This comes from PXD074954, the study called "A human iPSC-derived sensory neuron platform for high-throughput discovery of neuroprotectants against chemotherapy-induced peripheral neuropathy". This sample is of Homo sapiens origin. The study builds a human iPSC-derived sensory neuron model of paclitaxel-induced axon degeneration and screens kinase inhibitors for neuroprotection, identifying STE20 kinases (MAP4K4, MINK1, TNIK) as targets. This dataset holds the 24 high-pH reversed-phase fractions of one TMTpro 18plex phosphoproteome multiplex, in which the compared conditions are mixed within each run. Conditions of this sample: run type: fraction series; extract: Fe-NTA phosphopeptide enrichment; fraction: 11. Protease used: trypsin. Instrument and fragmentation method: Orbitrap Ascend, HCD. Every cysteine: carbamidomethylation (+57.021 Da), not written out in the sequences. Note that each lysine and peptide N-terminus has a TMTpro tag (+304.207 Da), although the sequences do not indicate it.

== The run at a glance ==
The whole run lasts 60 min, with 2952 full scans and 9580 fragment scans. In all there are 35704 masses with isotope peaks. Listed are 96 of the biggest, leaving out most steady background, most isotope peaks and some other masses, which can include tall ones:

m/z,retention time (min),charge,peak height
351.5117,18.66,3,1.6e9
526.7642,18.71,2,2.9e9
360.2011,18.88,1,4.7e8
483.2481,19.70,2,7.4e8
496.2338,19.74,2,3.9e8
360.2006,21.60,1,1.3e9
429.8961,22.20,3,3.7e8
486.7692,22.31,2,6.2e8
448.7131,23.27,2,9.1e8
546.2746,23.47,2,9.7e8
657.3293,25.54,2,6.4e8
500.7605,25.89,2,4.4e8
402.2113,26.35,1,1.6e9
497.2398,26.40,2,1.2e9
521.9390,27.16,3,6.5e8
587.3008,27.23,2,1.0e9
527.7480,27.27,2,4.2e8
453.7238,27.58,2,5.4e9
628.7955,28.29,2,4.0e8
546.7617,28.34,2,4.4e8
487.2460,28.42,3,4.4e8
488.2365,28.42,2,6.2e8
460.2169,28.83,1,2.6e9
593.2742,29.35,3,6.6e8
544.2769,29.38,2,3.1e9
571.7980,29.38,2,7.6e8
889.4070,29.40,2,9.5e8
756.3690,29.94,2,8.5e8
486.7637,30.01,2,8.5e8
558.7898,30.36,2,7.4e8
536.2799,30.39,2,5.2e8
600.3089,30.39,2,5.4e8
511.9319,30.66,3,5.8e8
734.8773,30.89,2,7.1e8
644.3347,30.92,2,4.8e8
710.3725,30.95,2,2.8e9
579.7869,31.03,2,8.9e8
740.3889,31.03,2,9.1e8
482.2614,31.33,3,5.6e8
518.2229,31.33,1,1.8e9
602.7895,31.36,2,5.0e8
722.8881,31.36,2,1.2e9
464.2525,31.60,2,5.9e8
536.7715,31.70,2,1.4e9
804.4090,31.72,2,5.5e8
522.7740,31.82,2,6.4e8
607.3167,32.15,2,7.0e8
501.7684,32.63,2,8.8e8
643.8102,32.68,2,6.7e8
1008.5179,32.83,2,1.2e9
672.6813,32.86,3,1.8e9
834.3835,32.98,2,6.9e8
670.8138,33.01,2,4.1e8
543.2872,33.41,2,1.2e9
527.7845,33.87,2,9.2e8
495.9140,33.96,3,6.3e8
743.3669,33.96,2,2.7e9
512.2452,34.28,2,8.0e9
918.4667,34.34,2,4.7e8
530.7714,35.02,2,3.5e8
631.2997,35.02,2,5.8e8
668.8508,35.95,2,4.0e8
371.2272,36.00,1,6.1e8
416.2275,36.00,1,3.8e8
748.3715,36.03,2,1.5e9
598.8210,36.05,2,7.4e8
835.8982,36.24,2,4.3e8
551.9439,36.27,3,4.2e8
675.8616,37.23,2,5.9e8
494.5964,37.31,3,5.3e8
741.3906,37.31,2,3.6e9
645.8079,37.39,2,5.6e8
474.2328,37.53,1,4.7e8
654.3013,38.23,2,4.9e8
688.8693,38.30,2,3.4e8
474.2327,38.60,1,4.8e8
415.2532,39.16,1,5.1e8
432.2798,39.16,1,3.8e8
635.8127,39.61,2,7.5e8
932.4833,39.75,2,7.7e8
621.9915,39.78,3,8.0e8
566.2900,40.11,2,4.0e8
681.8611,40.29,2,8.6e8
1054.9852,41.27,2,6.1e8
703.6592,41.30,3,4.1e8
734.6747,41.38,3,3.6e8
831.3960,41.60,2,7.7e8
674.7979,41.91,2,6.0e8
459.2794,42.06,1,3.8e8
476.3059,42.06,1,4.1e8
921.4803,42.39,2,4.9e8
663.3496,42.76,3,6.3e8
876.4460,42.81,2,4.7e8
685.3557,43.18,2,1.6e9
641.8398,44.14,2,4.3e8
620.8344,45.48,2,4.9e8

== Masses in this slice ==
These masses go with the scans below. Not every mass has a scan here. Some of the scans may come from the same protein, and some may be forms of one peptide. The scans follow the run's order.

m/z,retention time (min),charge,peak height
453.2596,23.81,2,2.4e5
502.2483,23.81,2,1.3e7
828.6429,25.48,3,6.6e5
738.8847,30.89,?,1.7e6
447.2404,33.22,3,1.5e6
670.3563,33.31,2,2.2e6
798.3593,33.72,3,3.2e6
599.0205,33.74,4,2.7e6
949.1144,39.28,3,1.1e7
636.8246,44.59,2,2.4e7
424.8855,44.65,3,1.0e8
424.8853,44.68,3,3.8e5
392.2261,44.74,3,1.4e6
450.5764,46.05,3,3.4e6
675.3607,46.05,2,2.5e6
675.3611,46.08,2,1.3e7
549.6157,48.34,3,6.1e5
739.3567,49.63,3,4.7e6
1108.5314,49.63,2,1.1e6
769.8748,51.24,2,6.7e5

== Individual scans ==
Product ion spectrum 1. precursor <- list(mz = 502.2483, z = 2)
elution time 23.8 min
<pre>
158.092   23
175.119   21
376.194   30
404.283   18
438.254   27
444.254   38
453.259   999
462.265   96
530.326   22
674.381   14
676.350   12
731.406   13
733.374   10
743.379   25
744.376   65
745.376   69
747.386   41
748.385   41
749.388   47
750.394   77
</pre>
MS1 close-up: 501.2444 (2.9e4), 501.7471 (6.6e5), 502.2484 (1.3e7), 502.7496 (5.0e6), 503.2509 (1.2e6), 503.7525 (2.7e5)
First choice: VGS[+79.9663]GSGR
Confidence: 0.95
Lower-ranked matches: none close
Labelled peaks:
<pre>
158.092   23 [y1-NH3]
175.119   21 [y1]
376.194   30 [y4]
404.283   18 [b1]
438.254   27 [?]
444.254   38 [?]
453.259   999 [parent-H3PO4++]
462.265   96 [?]
530.326   22 [b3-H3PO4]
674.381   14 [b5-H3PO4]
676.350   12 [?]
731.406   13 [b6-H3PO4]
733.374   10 [?]
743.379   25 [?]
744.376   65 [?]
745.376   69 [?]
747.386   41 [?]
748.385   41 [?]
749.388   47 [?]
750.394   77 [?]
</pre>

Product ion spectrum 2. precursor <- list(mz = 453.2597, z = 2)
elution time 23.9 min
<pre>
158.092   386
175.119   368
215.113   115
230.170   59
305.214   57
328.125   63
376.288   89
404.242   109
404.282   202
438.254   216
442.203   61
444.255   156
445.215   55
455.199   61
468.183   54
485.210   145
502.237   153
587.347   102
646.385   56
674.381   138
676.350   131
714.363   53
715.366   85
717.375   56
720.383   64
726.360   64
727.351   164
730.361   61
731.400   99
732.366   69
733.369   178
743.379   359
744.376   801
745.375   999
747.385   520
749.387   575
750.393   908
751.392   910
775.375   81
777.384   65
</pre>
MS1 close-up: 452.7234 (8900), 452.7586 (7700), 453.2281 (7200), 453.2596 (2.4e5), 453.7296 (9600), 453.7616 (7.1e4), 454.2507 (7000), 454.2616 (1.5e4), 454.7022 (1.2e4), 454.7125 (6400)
First choice: VGS[-18.0106]GSGR
Confidence: 0.60
Lower-ranked matches: VGSGS[-18.0106]GR, 0.25
Labelled peaks (top candidate):
<pre>
158.092   386 [y1-NH3]
175.119   368 [y1]
215.113   115 [y2-NH3]
230.170   59 [?]
305.214   57 [cleaved tag]
328.125   63 [?]
376.288   89 [a1]
404.242   109 [?]
404.282   202 [b1]
438.254   216 [?]
442.203   61 [?]
444.255   156 [parent-H2O++]
445.215   55 [y5]
455.199   61 [?]
468.183   54 [?]
485.210   145 [y6-NH3]
502.237   153 [y6]
587.347   102 [b4]
646.385   56 [a5]
674.381   138 [b5]
676.350   131 [?]
714.363   53 [?]
715.366   85 [?]
717.375   56 [?]
720.383   64 [?]
726.360   64 [?]
727.351   164 [?]
730.361   61 [?]
731.400   99 [b6]
732.366   69 [?]
733.369   178 [?]
743.379   359 [?]
744.376   801 [?]
745.375   999 [?]
747.385   520 [?]
749.387   575 [?]
750.393   908 [?]
751.392   910 [?]
775.375   81 [?]
777.384   65 [?]
</pre>

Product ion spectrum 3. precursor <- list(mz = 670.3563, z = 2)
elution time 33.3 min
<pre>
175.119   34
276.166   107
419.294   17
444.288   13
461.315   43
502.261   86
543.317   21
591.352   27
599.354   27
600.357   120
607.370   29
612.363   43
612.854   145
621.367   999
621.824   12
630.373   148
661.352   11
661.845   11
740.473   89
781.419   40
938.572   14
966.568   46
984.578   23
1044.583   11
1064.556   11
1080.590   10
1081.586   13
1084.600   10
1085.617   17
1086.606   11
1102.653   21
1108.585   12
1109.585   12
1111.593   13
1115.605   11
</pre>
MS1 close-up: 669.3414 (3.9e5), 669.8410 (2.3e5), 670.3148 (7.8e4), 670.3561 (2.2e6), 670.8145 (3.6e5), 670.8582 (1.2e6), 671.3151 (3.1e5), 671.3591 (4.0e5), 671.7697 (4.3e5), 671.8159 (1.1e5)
First choice: RPLS[+79.9663]PETR
Confidence: 0.98
Lower-ranked matches: none close
Labelled peaks:
<pre>
175.119   34 [y1]
276.166   107 [y2]
419.294   17 [?]
444.288   13 [?]
461.315   43 [b1]
502.261   86 [y4]
543.317   21 [?]
591.352   27 [?]
599.354   27 [?]
600.357   120 [?]
607.370   29 [?]
612.363   43 [?]
612.854   145 [?]
621.367   999 [parent-H3PO4++]
621.824   12 [?]
630.373   148 [?]
661.352   11 [parent-H2O++]
661.845   11 [parent-NH3++]
740.473   89 [b4-H3PO4]
781.419   40 [y7-H3PO4]
938.572   14 [?]
966.568   46 [b6-H3PO4]
984.578   23 [?]
1044.583   11 [?]
1064.556   11 [?]
1080.590   10 [?]
1081.586   13 [?]
1084.600   10 [?]
1085.617   17 [?]
1086.606   11 [?]
1102.653   21 [?]
1108.585   12 [?]
1109.585   12 [?]
1111.593   13 [?]
1115.605   11 [?]
</pre>

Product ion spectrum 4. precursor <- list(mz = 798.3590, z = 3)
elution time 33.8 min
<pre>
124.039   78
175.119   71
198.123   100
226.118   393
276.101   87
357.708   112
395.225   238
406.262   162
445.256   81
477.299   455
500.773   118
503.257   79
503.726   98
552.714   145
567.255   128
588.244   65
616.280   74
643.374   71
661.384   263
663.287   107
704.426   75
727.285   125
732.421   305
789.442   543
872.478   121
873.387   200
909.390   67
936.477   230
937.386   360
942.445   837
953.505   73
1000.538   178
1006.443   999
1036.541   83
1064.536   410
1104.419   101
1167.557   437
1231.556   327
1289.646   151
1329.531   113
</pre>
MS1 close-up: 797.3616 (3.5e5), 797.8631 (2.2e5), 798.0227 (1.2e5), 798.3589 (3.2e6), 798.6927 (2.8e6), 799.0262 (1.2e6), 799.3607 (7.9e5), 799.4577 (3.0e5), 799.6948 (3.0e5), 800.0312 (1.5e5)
First choice: TAPSAGM[+15.9949]QPQPS[+79.9663]LCSSAM[+15.9949]R
Confidence: 0.99
Lower-ranked matches: none close
Labelled peaks:
<pre>
124.039   78 [?]
175.119   71 [y1]
198.123   100 [int(QP-CO)]
226.118   393 [int(QP)]
276.101   87 [int(M[+15.9949]Q)]
357.708   112 [?]
395.225   238 [?]
406.262   162 [b1]
445.256   81 [?]
477.299   455 [b2]
500.773   118 [?]
503.257   79 [y5-CH4SO]
503.726   98 [y9-H3PO4++]
552.714   145 [y9++]
567.255   128 [y5]
588.244   65 [int(PSAGM[+15.9949]Q)]
616.280   74 [y11-H3PO4++]
643.374   71 [b4-H2O]
661.384   263 [b4]
663.287   107 [y6-CH4SO]
704.426   75 [a5]
727.285   125 [y6]
732.421   305 [b5]
789.442   543 [b6]
872.478   121 [b7-CH4SO]
873.387   200 [?]
909.390   67 [y8-H3PO4]
936.477   230 [b7]
937.386   360 [?]
942.445   837 [?]
953.505   73 [?]
1000.538   178 [b8-CH4SO]
1006.443   999 [y9-H3PO4]
1036.541   83 [a8]
1064.536   410 [b8]
1104.419   101 [y9]
1167.557   437 [?]
1231.556   327 [y11-H3PO4]
1289.646   151 [b10]
1329.531   113 [y11]
</pre>

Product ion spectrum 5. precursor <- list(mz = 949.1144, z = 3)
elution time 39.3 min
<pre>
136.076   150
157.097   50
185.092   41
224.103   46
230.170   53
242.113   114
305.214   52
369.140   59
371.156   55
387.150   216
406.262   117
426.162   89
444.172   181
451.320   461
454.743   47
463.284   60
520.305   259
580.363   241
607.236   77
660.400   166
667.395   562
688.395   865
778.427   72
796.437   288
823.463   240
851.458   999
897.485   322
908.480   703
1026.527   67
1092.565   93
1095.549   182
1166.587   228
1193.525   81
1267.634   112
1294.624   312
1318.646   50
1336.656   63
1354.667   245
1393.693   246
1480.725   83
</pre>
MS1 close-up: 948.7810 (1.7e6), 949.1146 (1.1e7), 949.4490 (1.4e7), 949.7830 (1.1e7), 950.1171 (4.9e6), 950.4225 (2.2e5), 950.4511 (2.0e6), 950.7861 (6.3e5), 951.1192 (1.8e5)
First choice: TGGPAYGPSSDVSTAS[+79.9663]ETESEK
Confidence: 0.99
Lower-ranked matches: none close
Labelled peaks:
<pre>
136.076   150 [imm Y]
157.097   50 [int(PS-CO)]
185.092   41 [int(PS)]
224.103   46 [int(GPS-H2O)]
230.170   53 [?]
242.113   114 [int(GPS)]
305.214   52 [cleaved tag]
369.140   59 [?]
371.156   55 [?]
387.150   216 [int(PSSD)]
406.262   117 [b1]
426.162   89 [?]
444.172   181 [?]
451.320   461 [y1]
454.743   47 [?]
463.284   60 [b2]
520.305   259 [b3]
580.363   241 [y2]
607.236   77 [?]
660.400   166 [a5]
667.395   562 [y3]
688.395   865 [b5]
778.427   72 [y4-H2O]
796.437   288 [y4]
823.463   240 [a6]
851.458   999 [b6]
897.485   322 [y5]
908.480   703 [b7]
1026.527   67 [y6]
1092.565   93 [b9]
1095.549   182 [y7-H3PO4]
1166.587   228 [y8-H3PO4]
1193.525   81 [y7]
1267.634   112 [y9-H3PO4]
1294.624   312 [b11]
1318.646   50 [?]
1336.656   63 [?]
1354.667   245 [y10-H3PO4]
1393.693   246 [b12]
1480.725   83 [b13]
</pre>

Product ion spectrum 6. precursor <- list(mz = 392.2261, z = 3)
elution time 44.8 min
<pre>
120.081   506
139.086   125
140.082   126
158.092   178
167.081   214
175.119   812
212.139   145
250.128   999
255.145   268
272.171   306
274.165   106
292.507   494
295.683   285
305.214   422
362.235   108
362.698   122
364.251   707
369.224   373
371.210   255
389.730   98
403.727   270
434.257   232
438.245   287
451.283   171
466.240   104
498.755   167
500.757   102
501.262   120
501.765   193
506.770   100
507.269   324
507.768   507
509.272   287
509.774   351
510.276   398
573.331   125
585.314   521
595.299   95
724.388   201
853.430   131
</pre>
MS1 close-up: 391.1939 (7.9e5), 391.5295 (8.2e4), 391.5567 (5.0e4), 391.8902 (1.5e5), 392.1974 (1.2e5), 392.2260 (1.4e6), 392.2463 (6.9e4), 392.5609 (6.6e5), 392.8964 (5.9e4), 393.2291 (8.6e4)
First choice: ERFS[-18.0106]PPR
Confidence: 0.90
Lower-ranked matches: none close
Labelled peaks:
<pre>
120.081   506 [imm F]
139.086   125 [int(S[-18.0106]P-CO)]
140.082   126 [?]
158.092   178 [y1-NH3]
167.081   214 [int(S[-18.0106]P)]
175.119   812 [y1]
212.139   145 [?]
250.128   999 [?]
255.145   268 [y2-NH3]
272.171   306 [y2]
274.165   106 [?]
292.507   494 [?]
295.683   285 [b2++]
305.214   422 [cleaved tag]
362.235   108 [?]
362.698   122 [y6-NH3++]
364.251   707 [?]
369.224   373 [y3]
371.210   255 [y6++]
389.730   98 [?]
403.727   270 [b4++]
434.257   232 [b1]
438.245   287 [y4]
451.283   171 [?]
466.240   104 [?]
498.755   167 [?]
500.757   102 [?]
501.262   120 [?]
501.765   193 [?]
506.770   100 [?]
507.269   324 [?]
507.768   507 [?]
509.272   287 [?]
509.774   351 [?]
510.276   398 [?]
573.331   125 [b2-NH3]
585.314   521 [y5]
595.299   95 [?]
724.388   201 [y6-NH3]
853.430   131 [?]
</pre>

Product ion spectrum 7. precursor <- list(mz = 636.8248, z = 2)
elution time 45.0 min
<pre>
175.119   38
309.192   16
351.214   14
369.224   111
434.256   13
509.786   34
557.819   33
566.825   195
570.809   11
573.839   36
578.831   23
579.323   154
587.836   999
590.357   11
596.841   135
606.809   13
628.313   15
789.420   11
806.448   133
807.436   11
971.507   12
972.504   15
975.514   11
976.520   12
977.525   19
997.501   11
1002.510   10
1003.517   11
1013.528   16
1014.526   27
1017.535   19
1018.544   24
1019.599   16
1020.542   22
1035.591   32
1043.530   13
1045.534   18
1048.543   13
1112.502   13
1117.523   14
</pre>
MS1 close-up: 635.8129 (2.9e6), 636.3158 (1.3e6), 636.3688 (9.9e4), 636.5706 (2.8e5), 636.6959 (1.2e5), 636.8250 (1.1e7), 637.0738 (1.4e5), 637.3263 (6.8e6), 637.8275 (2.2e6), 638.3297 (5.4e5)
Relative to scan 6, the neutral mass is about 97.98 Da heavier. Shared peaks include that scan's b1, y1 and y3.
First choice: ERFS[+79.9663]PPR
Confidence: 0.95
Lower-ranked matches: none close
Labelled peaks:
<pre>
175.119   38 [y1]
309.192   16 [?]
351.214   14 [y3-H2O]
369.224   111 [y3]
434.256   13 [b1]
509.786   34 [?]
557.819   33 [?]
566.825   195 [?]
570.809   11 [?]
573.839   36 [?]
578.831   23 [?]
579.323   154 [?]
587.836   999 [parent-H3PO4++]
590.357   11 [b2]
596.841   135 [?]
606.809   13 [?]
628.313   15 [parent-NH3++]
789.420   11 [?]
806.448   133 [b4-H3PO4]
807.436   11 [?]
971.507   12 [?]
972.504   15 [?]
975.514   11 [?]
976.520   12 [?]
977.525   19 [?]
997.501   11 [?]
1002.510   10 [?]
1003.517   11 [?]
1013.528   16 [?]
1014.526   27 [?]
1017.535   19 [?]
1018.544   24 [?]
1019.599   16 [?]
1020.542   22 [?]
1035.591   32 [?]
1043.530   13 [?]
1045.534   18 [?]
1048.543   13 [?]
1112.502   13 [?]
1117.523   14 [?]
</pre>

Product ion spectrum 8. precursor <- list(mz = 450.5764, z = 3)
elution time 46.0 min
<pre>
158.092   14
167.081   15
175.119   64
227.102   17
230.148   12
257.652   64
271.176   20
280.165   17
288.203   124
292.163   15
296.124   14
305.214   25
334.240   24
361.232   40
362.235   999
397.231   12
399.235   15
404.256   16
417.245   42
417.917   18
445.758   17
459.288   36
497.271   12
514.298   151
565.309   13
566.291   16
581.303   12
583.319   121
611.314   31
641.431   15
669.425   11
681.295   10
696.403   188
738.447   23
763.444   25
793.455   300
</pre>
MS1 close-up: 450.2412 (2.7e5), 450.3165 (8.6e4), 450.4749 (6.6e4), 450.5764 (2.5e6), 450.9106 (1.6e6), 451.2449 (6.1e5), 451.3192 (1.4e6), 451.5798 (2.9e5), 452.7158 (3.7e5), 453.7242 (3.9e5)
First choice: GPPLS[+79.9663]PEIR
Confidence: 0.99
Lower-ranked matches: none close
Labelled peaks:
<pre>
158.092   14 [y1-NH3]
167.081   15 [?]
175.119   64 [y1]
227.102   17 [int(PE)]
230.148   12 [?]
257.652   64 [y4++]
271.176   20 [y2-NH3]
280.165   17 [?]
288.203   124 [y2]
292.163   15 [y5-H3PO4++]
296.124   14 [?]
305.214   25 [cleaved tag]
334.240   24 [a1]
361.232   40 [?]
362.235   999 [b1]
397.231   12 [y7-H3PO4++]
399.235   15 [y3-H2O]
404.256   16 [?]
417.245   42 [y3]
417.917   18 [parent-H3PO4+++]
445.758   17 [y8-H3PO4++]
459.288   36 [b2]
497.271   12 [y4-NH3]
514.298   151 [y4]
565.309   13 [?]
566.291   16 [?]
581.303   12 [?]
583.319   121 [y5-H3PO4]
611.314   31 [?]
641.431   15 [a4]
669.425   11 [b4]
681.295   10 [y5]
696.403   188 [y6-H3PO4]
738.447   23 [b5-H3PO4]
763.444   25 [?]
793.455   300 [y7-H3PO4]
</pre>

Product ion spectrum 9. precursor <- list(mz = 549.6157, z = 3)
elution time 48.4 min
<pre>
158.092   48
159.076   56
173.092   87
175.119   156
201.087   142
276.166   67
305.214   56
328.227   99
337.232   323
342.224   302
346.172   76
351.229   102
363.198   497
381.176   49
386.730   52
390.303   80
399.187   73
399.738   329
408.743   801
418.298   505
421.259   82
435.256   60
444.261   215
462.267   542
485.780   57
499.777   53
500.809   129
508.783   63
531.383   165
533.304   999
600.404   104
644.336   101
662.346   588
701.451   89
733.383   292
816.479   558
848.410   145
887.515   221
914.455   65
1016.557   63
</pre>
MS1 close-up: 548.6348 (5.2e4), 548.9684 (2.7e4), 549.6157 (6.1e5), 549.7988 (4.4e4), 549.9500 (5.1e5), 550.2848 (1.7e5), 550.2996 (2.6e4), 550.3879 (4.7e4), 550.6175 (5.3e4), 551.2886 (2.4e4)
First choice: LLS[+79.9663]TDAEAVSTR
Confidence: 0.70
Lower-ranked matches: LLST[+79.9663]DAEAVSTR, 0.30
Labelled peaks (top candidate):
<pre>
158.092   48 [y1-NH3]
159.076   56 [?]
173.092   87 [int(AE-CO)]
175.119   156 [y1]
201.087   142 [int(AE)]
276.166   67 [y2]
305.214   56 [cleaved tag]
328.227   99 [?]
337.232   323 [?]
342.224   302 [?]
346.172   76 [y3-NH3]
351.229   102 [?]
363.198   497 [y3]
381.176   49 [?]
386.730   52 [?]
390.303   80 [a1]
399.187   73 [?]
399.738   329 [?]
408.743   801 [?]
418.298   505 [b1]
421.259   82 [?]
435.256   60 [?]
444.261   215 [y4-H2O]
462.267   542 [y4]
485.780   57 [?]
499.777   53 [?]
500.809   129 [?]
508.783   63 [?]
531.383   165 [b2]
533.304   999 [y5]
600.404   104 [b3-H3PO4]
644.336   101 [y6-H2O]
662.346   588 [y6]
701.451   89 [b4-H3PO4]
733.383   292 [y7]
816.479   558 [b5-H3PO4]
848.410   145 [y8]
887.515   221 [b6-H3PO4]
914.455   65 [b5]
1016.557   63 [b7-H3PO4]
</pre>

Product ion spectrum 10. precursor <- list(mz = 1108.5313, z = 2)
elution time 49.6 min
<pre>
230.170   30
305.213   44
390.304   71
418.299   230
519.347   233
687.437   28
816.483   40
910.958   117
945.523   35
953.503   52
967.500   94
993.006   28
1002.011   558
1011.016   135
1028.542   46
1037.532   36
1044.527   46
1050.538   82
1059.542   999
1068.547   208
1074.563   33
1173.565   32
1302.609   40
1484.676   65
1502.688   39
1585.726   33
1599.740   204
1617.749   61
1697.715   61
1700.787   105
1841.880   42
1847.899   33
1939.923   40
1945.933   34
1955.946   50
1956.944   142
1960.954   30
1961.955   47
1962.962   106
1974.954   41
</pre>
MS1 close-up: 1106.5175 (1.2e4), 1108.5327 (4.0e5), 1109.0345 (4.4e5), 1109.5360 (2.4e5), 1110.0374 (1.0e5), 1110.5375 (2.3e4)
First choice: LTPAEEENNSFQRLS[+79.9663]P
Confidence: 0.99
Lower-ranked matches: none close
Labelled peaks:
<pre>
230.170   30 [?]
305.213   44 [cleaved tag]
390.304   71 [a1]
418.299   230 [b1]
519.347   233 [b2]
687.437   28 [b4]
816.483   40 [b5]
910.958   117 [b13++]
945.523   35 [b6]
953.503   52 [?]
967.500   94 [b14++]
993.006   28 [?]
1002.011   558 [b15-H3PO4++]
1011.016   135 [?]
1028.542   46 [?]
1037.532   36 [?]
1044.527   46 [y9-H3PO4]
1050.538   82 [?]
1059.542   999 [parent-H3PO4++]
1068.547   208 [?]
1074.563   33 [b7]
1173.565   32 [y10-H3PO4]
1302.609   40 [y11-H3PO4]
1484.676   65 [?]
1502.688   39 [y13-H3PO4]
1585.726   33 [?]
1599.740   204 [y14-H3PO4]
1617.749   61 [?]
1697.715   61 [y14]
1700.787   105 [y15-H3PO4]
1841.880   42 [?]
1847.899   33 [?]
1939.923   40 [?]
1945.933   34 [?]
1955.946   50 [?]
1956.944   142 [?]
1960.954   30 [?]
1961.955   47 [?]
1962.962   106 [?]
1974.954   41 [?]
</pre>

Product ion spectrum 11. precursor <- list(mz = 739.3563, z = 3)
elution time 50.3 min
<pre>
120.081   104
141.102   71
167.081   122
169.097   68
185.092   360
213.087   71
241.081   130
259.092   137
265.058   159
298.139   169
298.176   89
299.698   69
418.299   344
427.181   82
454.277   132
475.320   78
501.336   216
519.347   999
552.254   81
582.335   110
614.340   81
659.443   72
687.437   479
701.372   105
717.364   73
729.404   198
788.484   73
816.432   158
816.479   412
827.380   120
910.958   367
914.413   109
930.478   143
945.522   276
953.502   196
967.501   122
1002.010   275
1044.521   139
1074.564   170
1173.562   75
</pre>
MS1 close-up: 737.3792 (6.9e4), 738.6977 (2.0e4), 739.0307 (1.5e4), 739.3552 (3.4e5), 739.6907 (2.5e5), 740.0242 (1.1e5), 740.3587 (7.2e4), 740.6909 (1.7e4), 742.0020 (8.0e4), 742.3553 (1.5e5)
The same neutral mass as scan 10, in a different charge state. Recurring here: that scan's b1, b2, b4, b5, b6, b7, b13++ and b14++.
First choice: LTPAEEENNSFQRLS[+79.9663]P
Confidence: 0.99
Lower-ranked matches: none close
Labelled peaks:
<pre>
120.081   104 [imm F]
141.102   71 [int(PA-CO)]
167.081   122 [?]
169.097   68 [int(PA)]
185.092   360 [y2-H3PO4]
213.087   71 [?]
241.081   130 [int(EE-H2O)]
259.092   137 [int(EE)]
265.058   159 [y2-H2O]
298.139   169 [int(PAE)]
298.176   89 [y3-H3PO4]
299.698   69 [?]
418.299   344 [b1]
427.181   82 [int(PAEE)]
454.277   132 [y4-H3PO4]
475.320   78 [?]
501.336   216 [b2-H2O]
519.347   999 [b2]
552.254   81 [y4]
582.335   110 [y5-H3PO4]
614.340   81 [?]
659.443   72 [a4]
687.437   479 [b4]
701.372   105 [?]
717.364   73 [?]
729.404   198 [y6-H3PO4]
788.484   73 [a5]
816.432   158 [y7-H3PO4]
816.479   412 [b5]
827.380   120 [y6]
910.958   367 [b13++]
914.413   109 [y7]
930.478   143 [y8-H3PO4]
945.522   276 [b6]
953.502   196 [?]
967.501   122 [b14++]
1002.010   275 [b15-H3PO4++]
1044.521   139 [y9-H3PO4]
1074.564   170 [b7]
1173.562   75 [y10-H3PO4]
</pre>

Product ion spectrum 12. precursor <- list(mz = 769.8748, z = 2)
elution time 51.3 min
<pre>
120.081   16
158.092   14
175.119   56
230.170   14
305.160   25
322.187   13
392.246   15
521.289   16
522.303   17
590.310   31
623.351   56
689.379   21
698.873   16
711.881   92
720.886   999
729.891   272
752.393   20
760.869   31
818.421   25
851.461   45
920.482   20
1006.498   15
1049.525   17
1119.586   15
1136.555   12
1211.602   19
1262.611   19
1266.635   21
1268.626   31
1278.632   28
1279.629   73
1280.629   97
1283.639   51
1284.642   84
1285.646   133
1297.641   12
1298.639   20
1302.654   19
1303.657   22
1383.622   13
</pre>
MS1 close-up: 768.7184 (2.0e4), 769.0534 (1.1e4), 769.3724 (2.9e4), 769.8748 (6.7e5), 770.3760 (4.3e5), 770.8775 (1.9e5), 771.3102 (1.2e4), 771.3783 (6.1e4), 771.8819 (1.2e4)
First choice: SES[+79.9663]VETSLFR
Confidence: 0.99
Lower-ranked matches: none close
Labelled peaks:
<pre>
120.081   16 [imm F]
158.092   14 [y1-NH3]
175.119   56 [y1]
230.170   14 [?]
305.160   25 [y2-NH3]
322.187   13 [y2]
392.246   15 [b1]
521.289   16 [b2]
522.303   17 [y4]
590.310   31 [b3-H3PO4]
623.351   56 [y5]
689.379   21 [b4-H3PO4]
698.873   16 [?]
711.881   92 [?]
720.886   999 [parent-H3PO4++]
729.891   272 [?]
752.393   20 [y6]
760.869   31 [parent-H2O++]
818.421   25 [b5-H3PO4]
851.461   45 [y7]
920.482   20 [y8-H3PO4]
1006.498   15 [b7-H3PO4]
1049.525   17 [y9-H3PO4]
1119.586   15 [b8-H3PO4]
1136.555   12 [?]
1211.602   19 [?]
1262.611   19 [?]
1266.635   21 [?]
1268.626   31 [?]
1278.632   28 [?]
1279.629   73 [?]
1280.629   97 [?]
1283.639   51 [?]
1284.642   84 [?]
1285.646   133 [?]
1297.641   12 [?]
1298.639   20 [?]
1302.654   19 [?]
1303.657   22 [?]
1383.622   13 [?]
</pre>

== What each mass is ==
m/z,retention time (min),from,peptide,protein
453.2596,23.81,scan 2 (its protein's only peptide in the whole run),VGS[-18.0106]GSGR (site uncertain),SAFB2 (rests on one peptide)
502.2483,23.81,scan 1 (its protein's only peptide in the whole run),VGS[+79.9663]GSGR,SAFB2 (rests on one peptide)
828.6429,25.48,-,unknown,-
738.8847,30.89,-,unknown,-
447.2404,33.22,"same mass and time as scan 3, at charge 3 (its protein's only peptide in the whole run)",RPLS[+79.9663]PETR,ARHGAP23 (rests on one peptide)
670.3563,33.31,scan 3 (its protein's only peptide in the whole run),RPLS[+79.9663]PETR,ARHGAP23 (rests on one peptide)
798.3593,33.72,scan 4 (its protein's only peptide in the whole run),TAPSAGM[+15.9949]QPQPS[+79.9663]LCSSAM[+15.9949]R,CAMK2G (rests on one peptide)
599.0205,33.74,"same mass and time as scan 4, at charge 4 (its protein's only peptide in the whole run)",TAPSAGM[+15.9949]QPQPS[+79.9663]LCSSAM[+15.9949]R,CAMK2G (rests on one peptide)
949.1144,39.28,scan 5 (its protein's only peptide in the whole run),TGGPAYGPSSDVSTAS[+79.9663]ETESEK,FXR2 (rests on one peptide)
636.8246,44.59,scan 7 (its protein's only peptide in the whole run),ERFS[+79.9663]PPR,SRRT (rests on one peptide)
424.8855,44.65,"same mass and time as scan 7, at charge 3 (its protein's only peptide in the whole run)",ERFS[+79.9663]PPR,SRRT (rests on one peptide)
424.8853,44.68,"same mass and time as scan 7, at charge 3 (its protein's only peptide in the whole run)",ERFS[+79.9663]PPR,SRRT (rests on one peptide)
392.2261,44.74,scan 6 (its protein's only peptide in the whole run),ERFS[-18.0106]PPR,SRRT (rests on one peptide)
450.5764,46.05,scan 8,GPPLS[+79.9663]PEIR,CHAMP1
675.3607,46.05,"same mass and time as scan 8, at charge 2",GPPLS[+79.9663]PEIR,CHAMP1
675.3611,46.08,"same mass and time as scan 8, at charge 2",GPPLS[+79.9663]PEIR,CHAMP1
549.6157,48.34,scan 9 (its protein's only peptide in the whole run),LLS[+79.9663]TDAEAVSTR (site uncertain),TAF7 (rests on one peptide)
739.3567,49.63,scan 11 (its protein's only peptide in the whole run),LTPAEEENNSFQRLS[+79.9663]P,MTX3 (rests on one peptide)
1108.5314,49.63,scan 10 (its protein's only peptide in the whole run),LTPAEEENNSFQRLS[+79.9663]P,MTX3 (rests on one peptide)
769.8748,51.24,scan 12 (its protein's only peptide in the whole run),SES[+79.9663]VETSLFR,SIPA1L2 (rests on one peptide)